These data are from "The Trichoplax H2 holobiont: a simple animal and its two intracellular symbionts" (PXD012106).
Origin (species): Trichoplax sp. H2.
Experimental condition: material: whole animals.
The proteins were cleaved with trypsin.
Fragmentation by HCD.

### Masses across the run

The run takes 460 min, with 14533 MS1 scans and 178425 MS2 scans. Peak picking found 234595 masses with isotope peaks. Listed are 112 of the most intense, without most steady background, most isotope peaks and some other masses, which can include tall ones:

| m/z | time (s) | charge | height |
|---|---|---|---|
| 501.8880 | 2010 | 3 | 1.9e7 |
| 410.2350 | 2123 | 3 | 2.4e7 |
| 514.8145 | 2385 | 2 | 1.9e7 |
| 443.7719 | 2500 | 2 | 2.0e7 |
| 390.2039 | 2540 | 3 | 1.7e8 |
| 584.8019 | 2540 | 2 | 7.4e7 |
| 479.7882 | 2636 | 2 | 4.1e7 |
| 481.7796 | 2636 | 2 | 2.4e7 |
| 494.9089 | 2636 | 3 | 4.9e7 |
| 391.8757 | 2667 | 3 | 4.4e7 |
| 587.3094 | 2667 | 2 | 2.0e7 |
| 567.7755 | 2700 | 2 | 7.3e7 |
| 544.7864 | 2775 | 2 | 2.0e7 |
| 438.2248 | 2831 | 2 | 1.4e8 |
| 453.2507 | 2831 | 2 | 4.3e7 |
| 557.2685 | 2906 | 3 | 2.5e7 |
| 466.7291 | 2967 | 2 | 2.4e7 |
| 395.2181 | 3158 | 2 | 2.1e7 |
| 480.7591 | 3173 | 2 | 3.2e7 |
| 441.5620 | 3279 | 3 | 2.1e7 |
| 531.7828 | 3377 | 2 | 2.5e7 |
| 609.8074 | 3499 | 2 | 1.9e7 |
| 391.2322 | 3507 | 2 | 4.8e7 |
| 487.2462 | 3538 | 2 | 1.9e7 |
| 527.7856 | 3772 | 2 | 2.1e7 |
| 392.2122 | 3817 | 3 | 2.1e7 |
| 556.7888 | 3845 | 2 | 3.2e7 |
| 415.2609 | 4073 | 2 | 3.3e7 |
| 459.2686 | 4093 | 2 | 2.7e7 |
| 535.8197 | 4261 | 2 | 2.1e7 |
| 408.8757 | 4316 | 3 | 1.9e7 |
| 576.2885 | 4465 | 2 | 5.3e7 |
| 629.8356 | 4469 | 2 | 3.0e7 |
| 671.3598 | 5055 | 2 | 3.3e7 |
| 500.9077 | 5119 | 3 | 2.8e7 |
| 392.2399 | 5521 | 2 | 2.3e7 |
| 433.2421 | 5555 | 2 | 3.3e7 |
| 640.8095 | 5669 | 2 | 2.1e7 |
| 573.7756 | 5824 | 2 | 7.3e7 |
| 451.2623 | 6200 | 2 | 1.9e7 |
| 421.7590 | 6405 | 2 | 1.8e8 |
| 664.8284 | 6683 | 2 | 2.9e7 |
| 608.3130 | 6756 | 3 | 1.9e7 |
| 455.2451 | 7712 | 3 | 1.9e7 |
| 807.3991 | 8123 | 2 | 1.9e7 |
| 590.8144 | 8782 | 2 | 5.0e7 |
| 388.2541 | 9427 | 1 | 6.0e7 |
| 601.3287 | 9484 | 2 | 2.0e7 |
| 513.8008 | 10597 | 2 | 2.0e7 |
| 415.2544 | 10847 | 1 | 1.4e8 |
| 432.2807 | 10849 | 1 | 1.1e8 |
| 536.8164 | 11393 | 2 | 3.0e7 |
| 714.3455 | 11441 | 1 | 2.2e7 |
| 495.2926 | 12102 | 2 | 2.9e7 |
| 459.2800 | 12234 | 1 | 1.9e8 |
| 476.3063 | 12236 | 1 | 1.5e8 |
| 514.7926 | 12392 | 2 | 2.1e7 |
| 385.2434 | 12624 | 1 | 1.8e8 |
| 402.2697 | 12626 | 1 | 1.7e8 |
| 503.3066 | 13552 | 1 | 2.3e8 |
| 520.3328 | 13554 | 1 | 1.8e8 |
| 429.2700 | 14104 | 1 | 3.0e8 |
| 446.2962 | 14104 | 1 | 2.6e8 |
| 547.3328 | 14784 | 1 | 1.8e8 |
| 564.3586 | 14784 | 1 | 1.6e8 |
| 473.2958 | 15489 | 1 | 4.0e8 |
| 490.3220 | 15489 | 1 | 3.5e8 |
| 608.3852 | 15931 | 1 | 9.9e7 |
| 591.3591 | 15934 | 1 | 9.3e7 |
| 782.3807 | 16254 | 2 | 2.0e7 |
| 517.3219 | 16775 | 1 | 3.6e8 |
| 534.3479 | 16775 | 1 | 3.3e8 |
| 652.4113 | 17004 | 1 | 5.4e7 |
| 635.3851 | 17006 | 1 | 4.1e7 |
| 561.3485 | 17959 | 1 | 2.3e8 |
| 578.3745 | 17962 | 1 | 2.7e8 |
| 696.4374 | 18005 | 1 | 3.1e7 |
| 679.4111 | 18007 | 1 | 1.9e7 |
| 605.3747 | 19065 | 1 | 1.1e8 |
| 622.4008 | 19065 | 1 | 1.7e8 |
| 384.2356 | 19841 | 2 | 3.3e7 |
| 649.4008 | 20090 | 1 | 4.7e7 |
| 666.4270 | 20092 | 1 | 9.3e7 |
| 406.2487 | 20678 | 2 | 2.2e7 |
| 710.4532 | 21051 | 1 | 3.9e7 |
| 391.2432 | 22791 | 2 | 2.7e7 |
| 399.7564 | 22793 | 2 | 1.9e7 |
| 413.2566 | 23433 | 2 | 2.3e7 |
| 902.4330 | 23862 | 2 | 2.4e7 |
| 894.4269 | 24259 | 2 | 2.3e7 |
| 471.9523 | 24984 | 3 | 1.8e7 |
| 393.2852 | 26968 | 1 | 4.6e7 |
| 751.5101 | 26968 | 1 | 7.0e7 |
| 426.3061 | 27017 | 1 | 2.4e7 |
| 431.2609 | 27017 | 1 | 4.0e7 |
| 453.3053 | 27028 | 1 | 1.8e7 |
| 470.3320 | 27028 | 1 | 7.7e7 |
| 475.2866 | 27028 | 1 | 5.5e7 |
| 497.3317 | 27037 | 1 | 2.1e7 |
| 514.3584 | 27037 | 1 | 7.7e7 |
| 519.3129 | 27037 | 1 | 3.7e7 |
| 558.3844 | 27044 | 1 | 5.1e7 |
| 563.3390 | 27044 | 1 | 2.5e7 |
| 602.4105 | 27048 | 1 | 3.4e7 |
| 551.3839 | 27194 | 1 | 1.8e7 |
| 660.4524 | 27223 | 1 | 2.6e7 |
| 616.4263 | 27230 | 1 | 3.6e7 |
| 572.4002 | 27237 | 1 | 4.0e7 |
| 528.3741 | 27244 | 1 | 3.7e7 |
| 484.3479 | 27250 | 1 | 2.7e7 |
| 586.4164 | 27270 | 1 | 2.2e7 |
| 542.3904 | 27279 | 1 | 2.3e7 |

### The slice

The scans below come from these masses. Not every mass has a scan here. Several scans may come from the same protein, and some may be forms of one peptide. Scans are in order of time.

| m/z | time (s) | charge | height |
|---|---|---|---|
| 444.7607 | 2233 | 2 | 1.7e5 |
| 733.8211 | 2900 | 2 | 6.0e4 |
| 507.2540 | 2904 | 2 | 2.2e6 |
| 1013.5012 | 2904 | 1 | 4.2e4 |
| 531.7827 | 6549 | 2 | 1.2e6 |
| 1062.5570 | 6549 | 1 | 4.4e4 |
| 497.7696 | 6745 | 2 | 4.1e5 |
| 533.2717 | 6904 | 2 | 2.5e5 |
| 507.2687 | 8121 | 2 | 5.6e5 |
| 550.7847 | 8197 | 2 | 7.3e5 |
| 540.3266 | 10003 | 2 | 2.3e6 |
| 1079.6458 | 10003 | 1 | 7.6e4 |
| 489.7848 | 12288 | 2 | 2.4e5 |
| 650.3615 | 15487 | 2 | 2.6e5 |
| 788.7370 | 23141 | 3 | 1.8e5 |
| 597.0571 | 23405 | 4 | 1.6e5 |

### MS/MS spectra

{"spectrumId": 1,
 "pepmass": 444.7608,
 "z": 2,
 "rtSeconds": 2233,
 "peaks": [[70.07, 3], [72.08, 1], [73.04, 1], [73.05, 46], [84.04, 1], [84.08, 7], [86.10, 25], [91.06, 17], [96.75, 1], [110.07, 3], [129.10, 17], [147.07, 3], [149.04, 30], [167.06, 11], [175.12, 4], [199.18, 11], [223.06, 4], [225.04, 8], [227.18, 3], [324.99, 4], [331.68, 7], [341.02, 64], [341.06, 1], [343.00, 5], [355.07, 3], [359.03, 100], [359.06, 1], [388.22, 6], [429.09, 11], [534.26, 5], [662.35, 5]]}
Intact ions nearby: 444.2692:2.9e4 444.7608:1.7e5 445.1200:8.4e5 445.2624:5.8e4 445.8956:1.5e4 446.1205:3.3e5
Annotation: imm L/I at 86.10, a2 at 199.18, y5^2+ at 331.68, imm K-17 at 84.08, y6^2+ at 388.22, y4 at 534.26, y5 at 662.35, y1 at 175.12, b2 at 227.18, imm E-18 at 84.04
Top hit: ILKETER
Conf.: 98%
Source protein: UBC core domain-containing protein (TRIADDRAFT_37524, B3RUZ6, Trichoplax adhaerens)

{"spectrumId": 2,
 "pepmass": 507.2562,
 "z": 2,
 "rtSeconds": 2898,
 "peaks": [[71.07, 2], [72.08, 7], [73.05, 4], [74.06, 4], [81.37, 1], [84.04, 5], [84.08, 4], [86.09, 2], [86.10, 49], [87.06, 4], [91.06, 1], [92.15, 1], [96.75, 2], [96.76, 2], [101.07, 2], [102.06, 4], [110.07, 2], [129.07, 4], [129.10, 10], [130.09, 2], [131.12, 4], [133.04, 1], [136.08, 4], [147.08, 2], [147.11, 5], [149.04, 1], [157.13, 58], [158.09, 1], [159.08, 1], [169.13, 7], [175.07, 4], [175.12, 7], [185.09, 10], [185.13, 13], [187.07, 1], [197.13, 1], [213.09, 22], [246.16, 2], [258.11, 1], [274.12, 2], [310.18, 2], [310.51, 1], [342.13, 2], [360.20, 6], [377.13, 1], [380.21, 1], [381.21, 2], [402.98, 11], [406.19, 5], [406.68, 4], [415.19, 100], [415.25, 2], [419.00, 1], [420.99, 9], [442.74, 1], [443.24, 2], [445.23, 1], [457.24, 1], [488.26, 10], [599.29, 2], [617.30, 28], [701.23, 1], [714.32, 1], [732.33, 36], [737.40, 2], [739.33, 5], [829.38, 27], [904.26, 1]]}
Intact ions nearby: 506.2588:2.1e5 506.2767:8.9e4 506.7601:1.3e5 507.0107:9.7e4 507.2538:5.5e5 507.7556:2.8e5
Annotation: y7^2+ at 415.19, a2 at 157.13, imm L/I at 86.10, y6 at 732.33, y5 at 617.30, y7 at 829.38, PD internal at 213.09, b2 at 185.13, PD-28 internal at 185.09, y4 at 488.26, y1 at 175.12, y3 at 360.20, y7-18^2+ at 406.19, imm E-18 at 84.04, y7-17^2+ at 406.68, imm N at 87.06, imm E at 102.06, imm Q at 101.07, y5-18 at 599.29, PDE internal at 342.13, y2 at 246.16, y1-17 at 158.09, EQ internal at 258.11, y6-18 at 714.32
Top hit: ALPDEQNAR
Conf.: 99%
Source protein: UBC core domain-containing protein (TRIADDRAFT_37524, B3RUZ6, Trichoplax adhaerens)

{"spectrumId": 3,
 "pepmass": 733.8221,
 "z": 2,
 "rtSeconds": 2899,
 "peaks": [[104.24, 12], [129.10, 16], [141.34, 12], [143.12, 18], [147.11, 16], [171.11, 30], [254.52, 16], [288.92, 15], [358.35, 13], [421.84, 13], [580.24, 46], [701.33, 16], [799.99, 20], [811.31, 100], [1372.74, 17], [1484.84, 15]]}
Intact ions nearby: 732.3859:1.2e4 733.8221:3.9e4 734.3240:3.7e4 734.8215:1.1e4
Annotation: y7 at 811.31, y5 at 580.24, b2 at 171.11, a2 at 143.12, y1-18 at 129.10, y1 at 147.11
Top hit: AVTGNNVC(cam)ADC(cam)GTK
Conf.: 90%
Source protein: Arf-GAP with coiled-coil, ANK repeat and PH domain-containing protein 2 (TRIADDRAFT_61222, B3SAD5, Trichoplax adhaerens)

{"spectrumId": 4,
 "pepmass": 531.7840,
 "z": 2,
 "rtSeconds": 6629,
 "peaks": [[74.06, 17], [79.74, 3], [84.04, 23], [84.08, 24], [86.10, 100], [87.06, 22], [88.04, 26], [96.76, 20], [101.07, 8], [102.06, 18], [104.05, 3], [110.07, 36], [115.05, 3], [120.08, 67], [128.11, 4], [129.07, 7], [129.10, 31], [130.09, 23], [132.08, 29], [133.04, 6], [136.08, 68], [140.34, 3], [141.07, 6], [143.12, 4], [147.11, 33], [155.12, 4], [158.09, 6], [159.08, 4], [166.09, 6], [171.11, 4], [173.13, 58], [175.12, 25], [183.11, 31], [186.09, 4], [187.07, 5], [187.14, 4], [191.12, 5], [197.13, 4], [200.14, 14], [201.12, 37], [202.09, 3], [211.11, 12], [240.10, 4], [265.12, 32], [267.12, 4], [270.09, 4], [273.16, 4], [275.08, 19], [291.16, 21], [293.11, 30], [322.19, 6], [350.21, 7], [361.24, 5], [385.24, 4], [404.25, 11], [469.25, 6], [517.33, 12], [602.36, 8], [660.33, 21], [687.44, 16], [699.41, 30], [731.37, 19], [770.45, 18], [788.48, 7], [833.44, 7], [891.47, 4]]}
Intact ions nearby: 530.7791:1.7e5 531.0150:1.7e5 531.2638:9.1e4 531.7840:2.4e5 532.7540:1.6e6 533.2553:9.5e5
Annotation: imm L/I at 86.10, y1 at 147.11, y1-18 at 129.10, imm K-17 at 84.08, y1-17 at 130.09, a1 at 87.06, y3 at 291.16, b2 at 275.08, imm T at 74.06, y7 at 687.44, y5 at 517.33, y4 at 404.25, y8 at 788.48, imm C(cam) at 133.04, TGIL internal at 385.24
Top hit: NC(cam)TGILIGSK
Conf.: 99%
Source protein: Pseudouridylate synthase RPUSD4, mitochondrial (TRIADDRAFT_64176, B3S5A5, Trichoplax adhaerens)

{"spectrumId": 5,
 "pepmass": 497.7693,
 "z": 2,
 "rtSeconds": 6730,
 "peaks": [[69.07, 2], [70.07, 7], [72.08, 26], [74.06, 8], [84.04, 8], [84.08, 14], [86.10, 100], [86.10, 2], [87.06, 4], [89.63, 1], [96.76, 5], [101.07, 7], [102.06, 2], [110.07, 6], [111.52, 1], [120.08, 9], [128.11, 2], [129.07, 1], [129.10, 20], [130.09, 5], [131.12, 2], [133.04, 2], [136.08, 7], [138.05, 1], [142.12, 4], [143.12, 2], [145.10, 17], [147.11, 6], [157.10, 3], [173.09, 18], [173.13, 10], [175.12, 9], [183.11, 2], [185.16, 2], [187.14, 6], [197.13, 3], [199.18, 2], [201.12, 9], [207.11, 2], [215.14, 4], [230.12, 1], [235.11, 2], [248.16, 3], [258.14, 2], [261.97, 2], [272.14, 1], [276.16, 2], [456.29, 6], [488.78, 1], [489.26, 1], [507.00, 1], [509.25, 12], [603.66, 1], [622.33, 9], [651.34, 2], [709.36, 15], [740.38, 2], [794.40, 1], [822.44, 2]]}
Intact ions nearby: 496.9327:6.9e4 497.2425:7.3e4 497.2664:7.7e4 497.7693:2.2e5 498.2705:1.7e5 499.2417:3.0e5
Annotation: imm L/I at 86.10, b2 at 173.09, a2 at 145.10, y6 at 709.36, y4 at 509.25, IS-28 internal at 173.13, y1 at 175.12, y5 at 622.33, IS internal at 201.12, a1 at 74.06, imm Y at 136.08, imm N at 87.06, SLG internal at 258.14, y7 at 822.44, IS-18 internal at 183.11, y2-17 at 272.14, parent-17^2+ at 489.26
Top hit: TAISLGYNR
Conf.: 99%
Source protein: Rhodanese domain-containing protein (TRIADDRAFT_17427, B3S5G9, Trichoplax adhaerens)

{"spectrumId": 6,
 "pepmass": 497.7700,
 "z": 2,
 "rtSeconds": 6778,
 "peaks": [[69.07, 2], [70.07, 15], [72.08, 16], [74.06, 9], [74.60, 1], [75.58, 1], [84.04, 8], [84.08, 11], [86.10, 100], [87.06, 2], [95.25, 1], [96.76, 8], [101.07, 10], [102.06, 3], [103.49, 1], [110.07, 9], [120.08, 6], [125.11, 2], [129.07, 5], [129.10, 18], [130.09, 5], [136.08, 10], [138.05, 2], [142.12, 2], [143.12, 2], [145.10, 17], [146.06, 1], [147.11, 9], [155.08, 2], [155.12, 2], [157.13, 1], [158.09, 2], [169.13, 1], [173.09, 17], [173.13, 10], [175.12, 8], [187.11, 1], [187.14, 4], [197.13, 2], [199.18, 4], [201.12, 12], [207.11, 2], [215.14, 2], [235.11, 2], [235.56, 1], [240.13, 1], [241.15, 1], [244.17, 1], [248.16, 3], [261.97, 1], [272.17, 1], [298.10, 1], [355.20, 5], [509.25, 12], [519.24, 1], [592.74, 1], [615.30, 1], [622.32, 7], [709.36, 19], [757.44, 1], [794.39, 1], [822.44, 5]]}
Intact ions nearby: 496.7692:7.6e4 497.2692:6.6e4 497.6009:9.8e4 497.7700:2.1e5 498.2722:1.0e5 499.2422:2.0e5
The same precursor as scan 5. Shared peaks include that scan's b2, y1, y4, y5, y6 and y7.
Annotation: imm L/I at 86.10, y6 at 709.36, b2 at 173.09, a2 at 145.10, y4 at 509.25, IS internal at 201.12, imm Y at 136.08, IS-28 internal at 173.13, a1 at 74.06, y1 at 175.12, y5 at 622.32, y7 at 822.44, b4-18 at 355.20, imm N at 87.06, y1-17 at 158.09, b2-18 at 155.08
Top hit: TAISLGYNR
Conf.: 99%
Source protein: Rhodanese domain-containing protein (TRIADDRAFT_17427, B3S5G9, Trichoplax adhaerens)

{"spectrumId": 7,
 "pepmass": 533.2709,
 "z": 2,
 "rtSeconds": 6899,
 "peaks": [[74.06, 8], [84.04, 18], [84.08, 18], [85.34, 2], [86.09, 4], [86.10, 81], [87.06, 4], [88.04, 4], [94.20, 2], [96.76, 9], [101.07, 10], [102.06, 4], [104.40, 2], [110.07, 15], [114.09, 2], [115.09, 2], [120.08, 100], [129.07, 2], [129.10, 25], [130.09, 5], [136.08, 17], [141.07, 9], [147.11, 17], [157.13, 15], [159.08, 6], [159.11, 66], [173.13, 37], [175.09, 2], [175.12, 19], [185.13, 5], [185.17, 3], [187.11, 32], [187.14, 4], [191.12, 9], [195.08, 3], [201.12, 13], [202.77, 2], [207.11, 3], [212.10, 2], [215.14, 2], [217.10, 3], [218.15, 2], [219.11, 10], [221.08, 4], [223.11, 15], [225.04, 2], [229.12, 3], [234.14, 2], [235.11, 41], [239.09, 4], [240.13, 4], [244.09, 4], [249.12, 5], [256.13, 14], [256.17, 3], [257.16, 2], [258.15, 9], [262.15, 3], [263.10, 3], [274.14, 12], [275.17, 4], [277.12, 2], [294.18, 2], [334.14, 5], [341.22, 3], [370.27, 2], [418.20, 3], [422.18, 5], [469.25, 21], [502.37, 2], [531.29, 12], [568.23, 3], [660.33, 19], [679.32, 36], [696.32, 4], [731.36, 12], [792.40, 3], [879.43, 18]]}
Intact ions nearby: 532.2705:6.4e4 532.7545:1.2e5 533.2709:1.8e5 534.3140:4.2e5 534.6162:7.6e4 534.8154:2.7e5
Annotation: imm L/I at 86.10, a2 at 159.11, y6 at 679.32, b2 at 187.11, y1 at 175.12, y8 at 879.43, b3-18 at 256.13, b3 at 274.14, SLG internal at 258.15, y3 at 422.18, SLG-18 internal at 240.13, y7 at 792.40, y2 at 262.15
Top hit: SVSLGSIC(cam)SR
Conf.: 99%
Source protein: Kinesin motor domain-containing protein (TRIADDRAFT_50560, B3S201, Trichoplax adhaerens)

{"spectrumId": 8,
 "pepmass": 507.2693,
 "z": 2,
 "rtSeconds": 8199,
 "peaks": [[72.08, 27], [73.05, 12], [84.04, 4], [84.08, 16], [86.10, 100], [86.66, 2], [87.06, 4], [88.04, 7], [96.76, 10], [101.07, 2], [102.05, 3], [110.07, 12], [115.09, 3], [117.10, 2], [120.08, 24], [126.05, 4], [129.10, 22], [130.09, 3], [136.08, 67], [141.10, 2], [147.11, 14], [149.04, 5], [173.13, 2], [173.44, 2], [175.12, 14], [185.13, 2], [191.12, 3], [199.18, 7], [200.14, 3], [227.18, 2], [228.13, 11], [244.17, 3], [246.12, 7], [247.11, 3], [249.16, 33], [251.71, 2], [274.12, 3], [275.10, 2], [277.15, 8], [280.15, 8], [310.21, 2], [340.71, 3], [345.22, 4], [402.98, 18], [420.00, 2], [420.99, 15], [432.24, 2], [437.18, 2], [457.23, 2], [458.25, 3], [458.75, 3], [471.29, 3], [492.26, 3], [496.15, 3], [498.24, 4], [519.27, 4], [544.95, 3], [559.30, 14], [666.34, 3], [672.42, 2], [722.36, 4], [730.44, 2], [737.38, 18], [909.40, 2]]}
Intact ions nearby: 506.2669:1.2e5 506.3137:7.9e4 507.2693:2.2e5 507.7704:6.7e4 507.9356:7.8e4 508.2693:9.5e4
Annotation: imm L/I at 86.10, imm Y at 136.08, a2 at 249.16, imm V at 72.08, imm F at 120.08, y1-18 at 129.10, y7 at 737.38, imm K-17 at 84.08, y1 at 147.11, b2 at 277.15, y5 at 519.27, imm E-18 at 84.04, y1-17 at 130.09, y6 at 666.34, imm E at 102.05, y4 at 432.24
Top hit: LYAFSEGVK
Conf.: 99%
Source protein: UBC core domain-containing protein (TRIADDRAFT_37524, B3RUZ6, Trichoplax adhaerens)

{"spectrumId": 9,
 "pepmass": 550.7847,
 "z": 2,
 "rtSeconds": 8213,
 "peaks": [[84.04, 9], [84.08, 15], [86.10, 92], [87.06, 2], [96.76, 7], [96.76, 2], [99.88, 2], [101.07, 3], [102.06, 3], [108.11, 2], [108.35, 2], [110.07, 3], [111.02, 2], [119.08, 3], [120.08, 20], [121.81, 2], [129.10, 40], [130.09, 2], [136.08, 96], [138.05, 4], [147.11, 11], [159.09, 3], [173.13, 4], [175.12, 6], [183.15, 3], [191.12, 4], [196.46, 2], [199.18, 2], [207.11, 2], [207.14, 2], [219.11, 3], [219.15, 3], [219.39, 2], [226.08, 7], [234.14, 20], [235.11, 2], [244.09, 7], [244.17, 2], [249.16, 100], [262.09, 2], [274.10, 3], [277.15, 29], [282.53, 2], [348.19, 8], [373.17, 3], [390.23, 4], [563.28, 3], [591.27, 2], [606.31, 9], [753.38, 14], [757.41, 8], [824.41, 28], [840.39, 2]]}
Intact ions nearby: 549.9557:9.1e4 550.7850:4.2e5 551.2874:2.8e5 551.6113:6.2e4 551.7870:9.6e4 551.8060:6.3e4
Compared with scan 8, this peptide measures about 87.03 Da heavier. Shared peaks include scan 8's b2. Moved by the same mass: that scan's y1 to 234.14 (y2 here), y5 to 606.31 (y6 here), y6 to 753.38 (y7 here), y7 to 824.41 (y8 here).
Annotation: a2 at 249.16, imm Y at 136.08, imm L/I at 86.10, b2 at 277.15, y8 at 824.41, imm F at 120.08, y2 at 234.14, imm K-17 at 84.08, y7 at 753.38, imm E-18 at 84.04, y6 at 606.31, b3 at 348.19, AF-28 internal at 191.12, y4 at 390.23, imm E at 102.06, AF internal at 219.11, SEGV internal at 373.17, SEG internal at 274.10, YA internal at 235.11, YA-28 internal at 207.11
Top hit: LYAFSEGVKS
Conf.: 99%
Source protein: UBC core domain-containing protein (TRIADDRAFT_37524, B3RUZ6, Trichoplax adhaerens)

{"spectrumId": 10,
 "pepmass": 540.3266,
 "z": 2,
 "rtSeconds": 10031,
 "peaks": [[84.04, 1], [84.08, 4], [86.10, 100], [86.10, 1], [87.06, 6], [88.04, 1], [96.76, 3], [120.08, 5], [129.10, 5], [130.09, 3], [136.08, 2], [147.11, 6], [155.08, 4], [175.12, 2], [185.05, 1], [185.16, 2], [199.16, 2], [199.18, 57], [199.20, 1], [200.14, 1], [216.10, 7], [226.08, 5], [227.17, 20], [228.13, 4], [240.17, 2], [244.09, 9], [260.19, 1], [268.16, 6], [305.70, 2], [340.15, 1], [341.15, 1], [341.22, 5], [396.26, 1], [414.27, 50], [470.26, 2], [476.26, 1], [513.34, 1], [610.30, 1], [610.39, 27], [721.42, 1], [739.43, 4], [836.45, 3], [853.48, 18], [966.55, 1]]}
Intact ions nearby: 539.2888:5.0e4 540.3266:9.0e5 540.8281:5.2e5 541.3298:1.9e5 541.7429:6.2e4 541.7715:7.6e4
Annotation: imm L/I at 86.10, a2 at 199.18, y4 at 414.27, y6 at 610.39, b2 at 227.17, y8 at 853.48, NE internal at 244.09, NE-28 internal at 216.10, y1 at 147.11, imm N at 87.06, PGI internal at 268.16, NE-18 internal at 226.08, b3 at 341.22, y1-18 at 129.10, LN internal at 228.13, PG internal at 155.08, y7 at 739.43, imm K-17 at 84.08, y8-17 at 836.45, y1-17 at 130.09, y6^2+ at 305.70, b4 at 470.26, NEP internal at 341.15, y5 at 513.34, y9 at 966.55, y2 at 260.19, y7-18 at 721.42, y4-18 at 396.26, imm E-18 at 84.04, LN-28 internal at 200.14
Top hit: LLNEPVPGIK
Conf.: 99%
Source protein: UBC core domain-containing protein (TRIADDRAFT_37524, B3RUZ6, Trichoplax adhaerens)

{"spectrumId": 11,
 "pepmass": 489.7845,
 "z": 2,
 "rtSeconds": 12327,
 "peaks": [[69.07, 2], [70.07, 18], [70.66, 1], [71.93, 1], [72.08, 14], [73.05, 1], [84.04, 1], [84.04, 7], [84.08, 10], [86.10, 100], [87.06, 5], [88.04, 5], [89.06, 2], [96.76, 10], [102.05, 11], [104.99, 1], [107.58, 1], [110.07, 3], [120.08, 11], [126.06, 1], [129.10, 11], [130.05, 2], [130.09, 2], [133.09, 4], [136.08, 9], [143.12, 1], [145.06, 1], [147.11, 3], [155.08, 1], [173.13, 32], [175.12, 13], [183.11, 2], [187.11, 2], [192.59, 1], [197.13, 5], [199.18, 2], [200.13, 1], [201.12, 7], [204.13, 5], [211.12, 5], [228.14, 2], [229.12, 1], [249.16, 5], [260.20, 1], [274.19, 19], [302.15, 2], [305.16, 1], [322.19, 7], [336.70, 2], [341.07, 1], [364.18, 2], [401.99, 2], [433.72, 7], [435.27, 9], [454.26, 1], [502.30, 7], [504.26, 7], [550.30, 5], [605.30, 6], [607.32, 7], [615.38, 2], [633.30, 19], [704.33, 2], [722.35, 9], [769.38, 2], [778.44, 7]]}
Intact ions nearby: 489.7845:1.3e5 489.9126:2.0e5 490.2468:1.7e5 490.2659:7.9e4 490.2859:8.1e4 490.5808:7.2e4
Annotation: imm L/I at 86.10, a2 at 173.13, y2 at 274.19, imm V at 72.08, y1 at 175.12, imm Y at 136.08, b2 at 201.12, y6 at 778.44, y4 at 502.30, imm D at 88.04, y5 at 615.38, b3 at 364.18, b2-18 at 183.11, ID internal at 229.12
Top hit: SIYLIDVR
Conf.: 95%
Source protein: Rhodanese domain-containing protein (TRIADDRAFT_17427, B3S5G9, Trichoplax adhaerens)

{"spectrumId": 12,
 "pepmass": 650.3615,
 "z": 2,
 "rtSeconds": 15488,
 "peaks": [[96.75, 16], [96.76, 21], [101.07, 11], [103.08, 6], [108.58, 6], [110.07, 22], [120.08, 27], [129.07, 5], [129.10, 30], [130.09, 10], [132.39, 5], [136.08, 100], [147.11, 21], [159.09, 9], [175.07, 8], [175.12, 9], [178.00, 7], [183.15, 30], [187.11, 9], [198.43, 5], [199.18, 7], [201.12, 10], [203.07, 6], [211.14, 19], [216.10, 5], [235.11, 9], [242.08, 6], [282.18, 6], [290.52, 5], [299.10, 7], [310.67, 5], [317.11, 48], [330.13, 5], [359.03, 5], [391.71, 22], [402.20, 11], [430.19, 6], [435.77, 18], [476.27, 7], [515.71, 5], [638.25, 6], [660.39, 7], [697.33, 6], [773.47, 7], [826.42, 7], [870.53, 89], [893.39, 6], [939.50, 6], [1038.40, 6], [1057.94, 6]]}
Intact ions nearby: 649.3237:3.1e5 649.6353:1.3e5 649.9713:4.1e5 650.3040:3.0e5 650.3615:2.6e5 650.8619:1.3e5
Annotation: y8 at 870.53, b4 at 317.11, y1-18 at 129.10, y1 at 147.11, y8^2+ at 435.77, a5 at 402.20, y1-17 at 130.09, a2 at 175.07, y6 at 660.39, y7 at 773.47, b4-18 at 299.10, y4 at 476.27, b3-18 at 242.08, PLA internal at 282.18, b5 at 430.19, b2 at 203.07
Top hit: DSGGLPLAIESIK
Conf.: 99%
Source protein: Kinesin motor domain-containing protein (TRIADDRAFT_50560, B3S201, Trichoplax adhaerens)

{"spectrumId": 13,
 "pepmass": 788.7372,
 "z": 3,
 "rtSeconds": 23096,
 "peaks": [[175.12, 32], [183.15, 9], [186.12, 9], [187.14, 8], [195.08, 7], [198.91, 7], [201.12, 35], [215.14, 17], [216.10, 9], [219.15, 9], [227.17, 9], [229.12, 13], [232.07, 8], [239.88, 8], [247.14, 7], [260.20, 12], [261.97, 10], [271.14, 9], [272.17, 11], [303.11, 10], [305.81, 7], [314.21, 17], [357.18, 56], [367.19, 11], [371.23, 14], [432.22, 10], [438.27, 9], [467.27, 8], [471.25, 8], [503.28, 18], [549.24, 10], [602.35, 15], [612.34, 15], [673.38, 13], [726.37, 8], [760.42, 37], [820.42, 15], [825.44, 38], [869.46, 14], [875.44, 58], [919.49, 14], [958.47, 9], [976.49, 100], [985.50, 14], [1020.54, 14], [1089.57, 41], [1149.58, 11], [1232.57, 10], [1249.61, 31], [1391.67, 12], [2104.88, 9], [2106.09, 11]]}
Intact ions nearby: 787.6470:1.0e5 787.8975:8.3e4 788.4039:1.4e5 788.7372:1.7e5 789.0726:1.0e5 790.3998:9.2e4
Annotation: y9 at 976.49, y8 at 875.44, b3 at 357.18, y10 at 1089.57, b8 at 825.44, y7 at 760.42, a2 at 201.12, y11 at 1249.61, y4 at 503.28, LT internal at 215.14, b6 at 612.34, y5 at 602.35, y3-18 at 371.23, y6 at 673.38, b2 at 229.12, y13 at 1391.67, y2 at 260.20, y11-17 at 1232.57, NVFA internal at 432.22, AAC(cam) internal at 303.11, y9-18 at 958.47, GVN internal at 271.14, VF-28 internal at 219.15, LT-28 internal at 187.14, AC(cam) internal at 232.07, b7 at 726.37, VF internal at 247.14
Top hit: LDQVGVNVFAAC(cam)LTDSAVNELK via the M+1 peak
Conf.: 99%
Source protein: Uncharacterized protein (TRIADDRAFT_15835, B3RT64, Trichoplax adhaerens)

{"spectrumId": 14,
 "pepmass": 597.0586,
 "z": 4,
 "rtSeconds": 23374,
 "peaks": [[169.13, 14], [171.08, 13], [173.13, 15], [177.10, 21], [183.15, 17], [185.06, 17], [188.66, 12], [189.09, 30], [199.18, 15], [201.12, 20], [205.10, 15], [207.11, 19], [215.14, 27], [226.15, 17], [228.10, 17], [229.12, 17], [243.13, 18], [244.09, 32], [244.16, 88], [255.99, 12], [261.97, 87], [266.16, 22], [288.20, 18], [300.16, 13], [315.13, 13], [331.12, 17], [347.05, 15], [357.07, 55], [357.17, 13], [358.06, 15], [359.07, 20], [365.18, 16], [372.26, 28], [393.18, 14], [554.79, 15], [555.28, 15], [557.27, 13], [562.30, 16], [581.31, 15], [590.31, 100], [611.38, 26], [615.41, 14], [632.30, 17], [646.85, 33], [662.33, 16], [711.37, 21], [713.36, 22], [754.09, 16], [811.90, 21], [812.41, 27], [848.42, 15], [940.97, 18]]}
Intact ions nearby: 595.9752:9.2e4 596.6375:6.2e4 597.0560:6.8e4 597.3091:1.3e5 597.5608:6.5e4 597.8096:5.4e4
Annotation: y10^2+ at 590.31, y2 at 244.16, y11^2+ at 646.85, b2 at 189.09, y3 at 372.26, y14^2+ isotope at 812.41, y14^2+ at 811.90, y12^2+ at 711.37, b7-18 at 632.30, b3-18 at 228.10, y2-18 at 226.15, SNE internal at 331.12, a4 at 365.18, y9^2+ at 554.79, y10-18^2+ at 581.31, b4 at 393.18, ADQ internal at 315.13, LAD internal at 300.16, b2-18 at 171.08, NEL internal at 357.17
Top hit: STGFLSGLSNELADQVEQHKPK
Conf.: 90%
Source protein: Kinesin motor domain-containing protein (TRIADDRAFT_50560, B3S201, Trichoplax adhaerens)

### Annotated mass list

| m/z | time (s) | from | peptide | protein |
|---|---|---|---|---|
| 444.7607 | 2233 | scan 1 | ILKETER | UBC core domain-containing protein (B3RUZ6) |
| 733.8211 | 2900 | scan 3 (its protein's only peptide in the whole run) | AVTGNNVC(cam)ADC(cam)GTK | Arf-GAP with coiled-coil, ANK repeat and PH domain-containing protein 2 (B3SAD5) (rests on one peptide) |
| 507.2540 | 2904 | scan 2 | ALPDEQNAR | UBC core domain-containing protein (B3RUZ6) |
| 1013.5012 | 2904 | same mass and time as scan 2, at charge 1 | ALPDEQNAR | UBC core domain-containing protein (B3RUZ6) |
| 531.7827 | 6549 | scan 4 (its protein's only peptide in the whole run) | NC(cam)TGILIGSK | Pseudouridylate synthase RPUSD4, mitochondrial (B3S5A5) (rests on one peptide) |
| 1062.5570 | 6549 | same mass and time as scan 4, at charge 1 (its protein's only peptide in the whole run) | NC(cam)TGILIGSK | Pseudouridylate synthase RPUSD4, mitochondrial (B3S5A5) (rests on one peptide) |
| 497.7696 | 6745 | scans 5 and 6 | TAISLGYNR | Rhodanese domain-containing protein (B3S5G9) |
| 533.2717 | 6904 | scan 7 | SVSLGSIC(cam)SR | Kinesin motor domain-containing protein (B3S201) |
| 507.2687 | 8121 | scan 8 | LYAFSEGVK | UBC core domain-containing protein (B3RUZ6) |
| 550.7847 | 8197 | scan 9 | LYAFSEGVKS | UBC core domain-containing protein (B3RUZ6) |
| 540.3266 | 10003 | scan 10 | LLNEPVPGIK | UBC core domain-containing protein (B3RUZ6) |
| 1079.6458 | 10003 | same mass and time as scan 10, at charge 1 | LLNEPVPGIK | UBC core domain-containing protein (B3RUZ6) |
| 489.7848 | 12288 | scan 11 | SIYLIDVR | Rhodanese domain-containing protein (B3S5G9) |
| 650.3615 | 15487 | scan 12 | DSGGLPLAIESIK | Kinesin motor domain-containing protein (B3S201) |
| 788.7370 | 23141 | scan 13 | LDQVGVNVFAAC(cam)LTDSAVNELK via the M+1 peak | Uncharacterized protein (B3RT64) |
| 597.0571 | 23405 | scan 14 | STGFLSGLSNELADQVEQHKPK | Kinesin motor domain-containing protein (B3S201) |

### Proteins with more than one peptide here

- Scans 1, 2, 8, 9 and 10: 5 peptides of UBC core domain-containing protein (TRIADDRAFT_37524, B3RUZ6, Trichoplax adhaerens). These scans cover residues 9-34 and 147-156 of its 156 residues.
- Scans 5, 6 and 11: 2 peptides of Rhodanese domain-containing protein (TRIADDRAFT_17427, B3S5G9, Trichoplax adhaerens). These scans cover residues 14-21 and 86-94 of its 105 residues.
- Scans 7, 12 and 14: 3 peptides of Kinesin motor domain-containing protein (TRIADDRAFT_50560, B3S201, Trichoplax adhaerens). These scans cover residues 940-961 and 1025-1047 of its 1096 residues.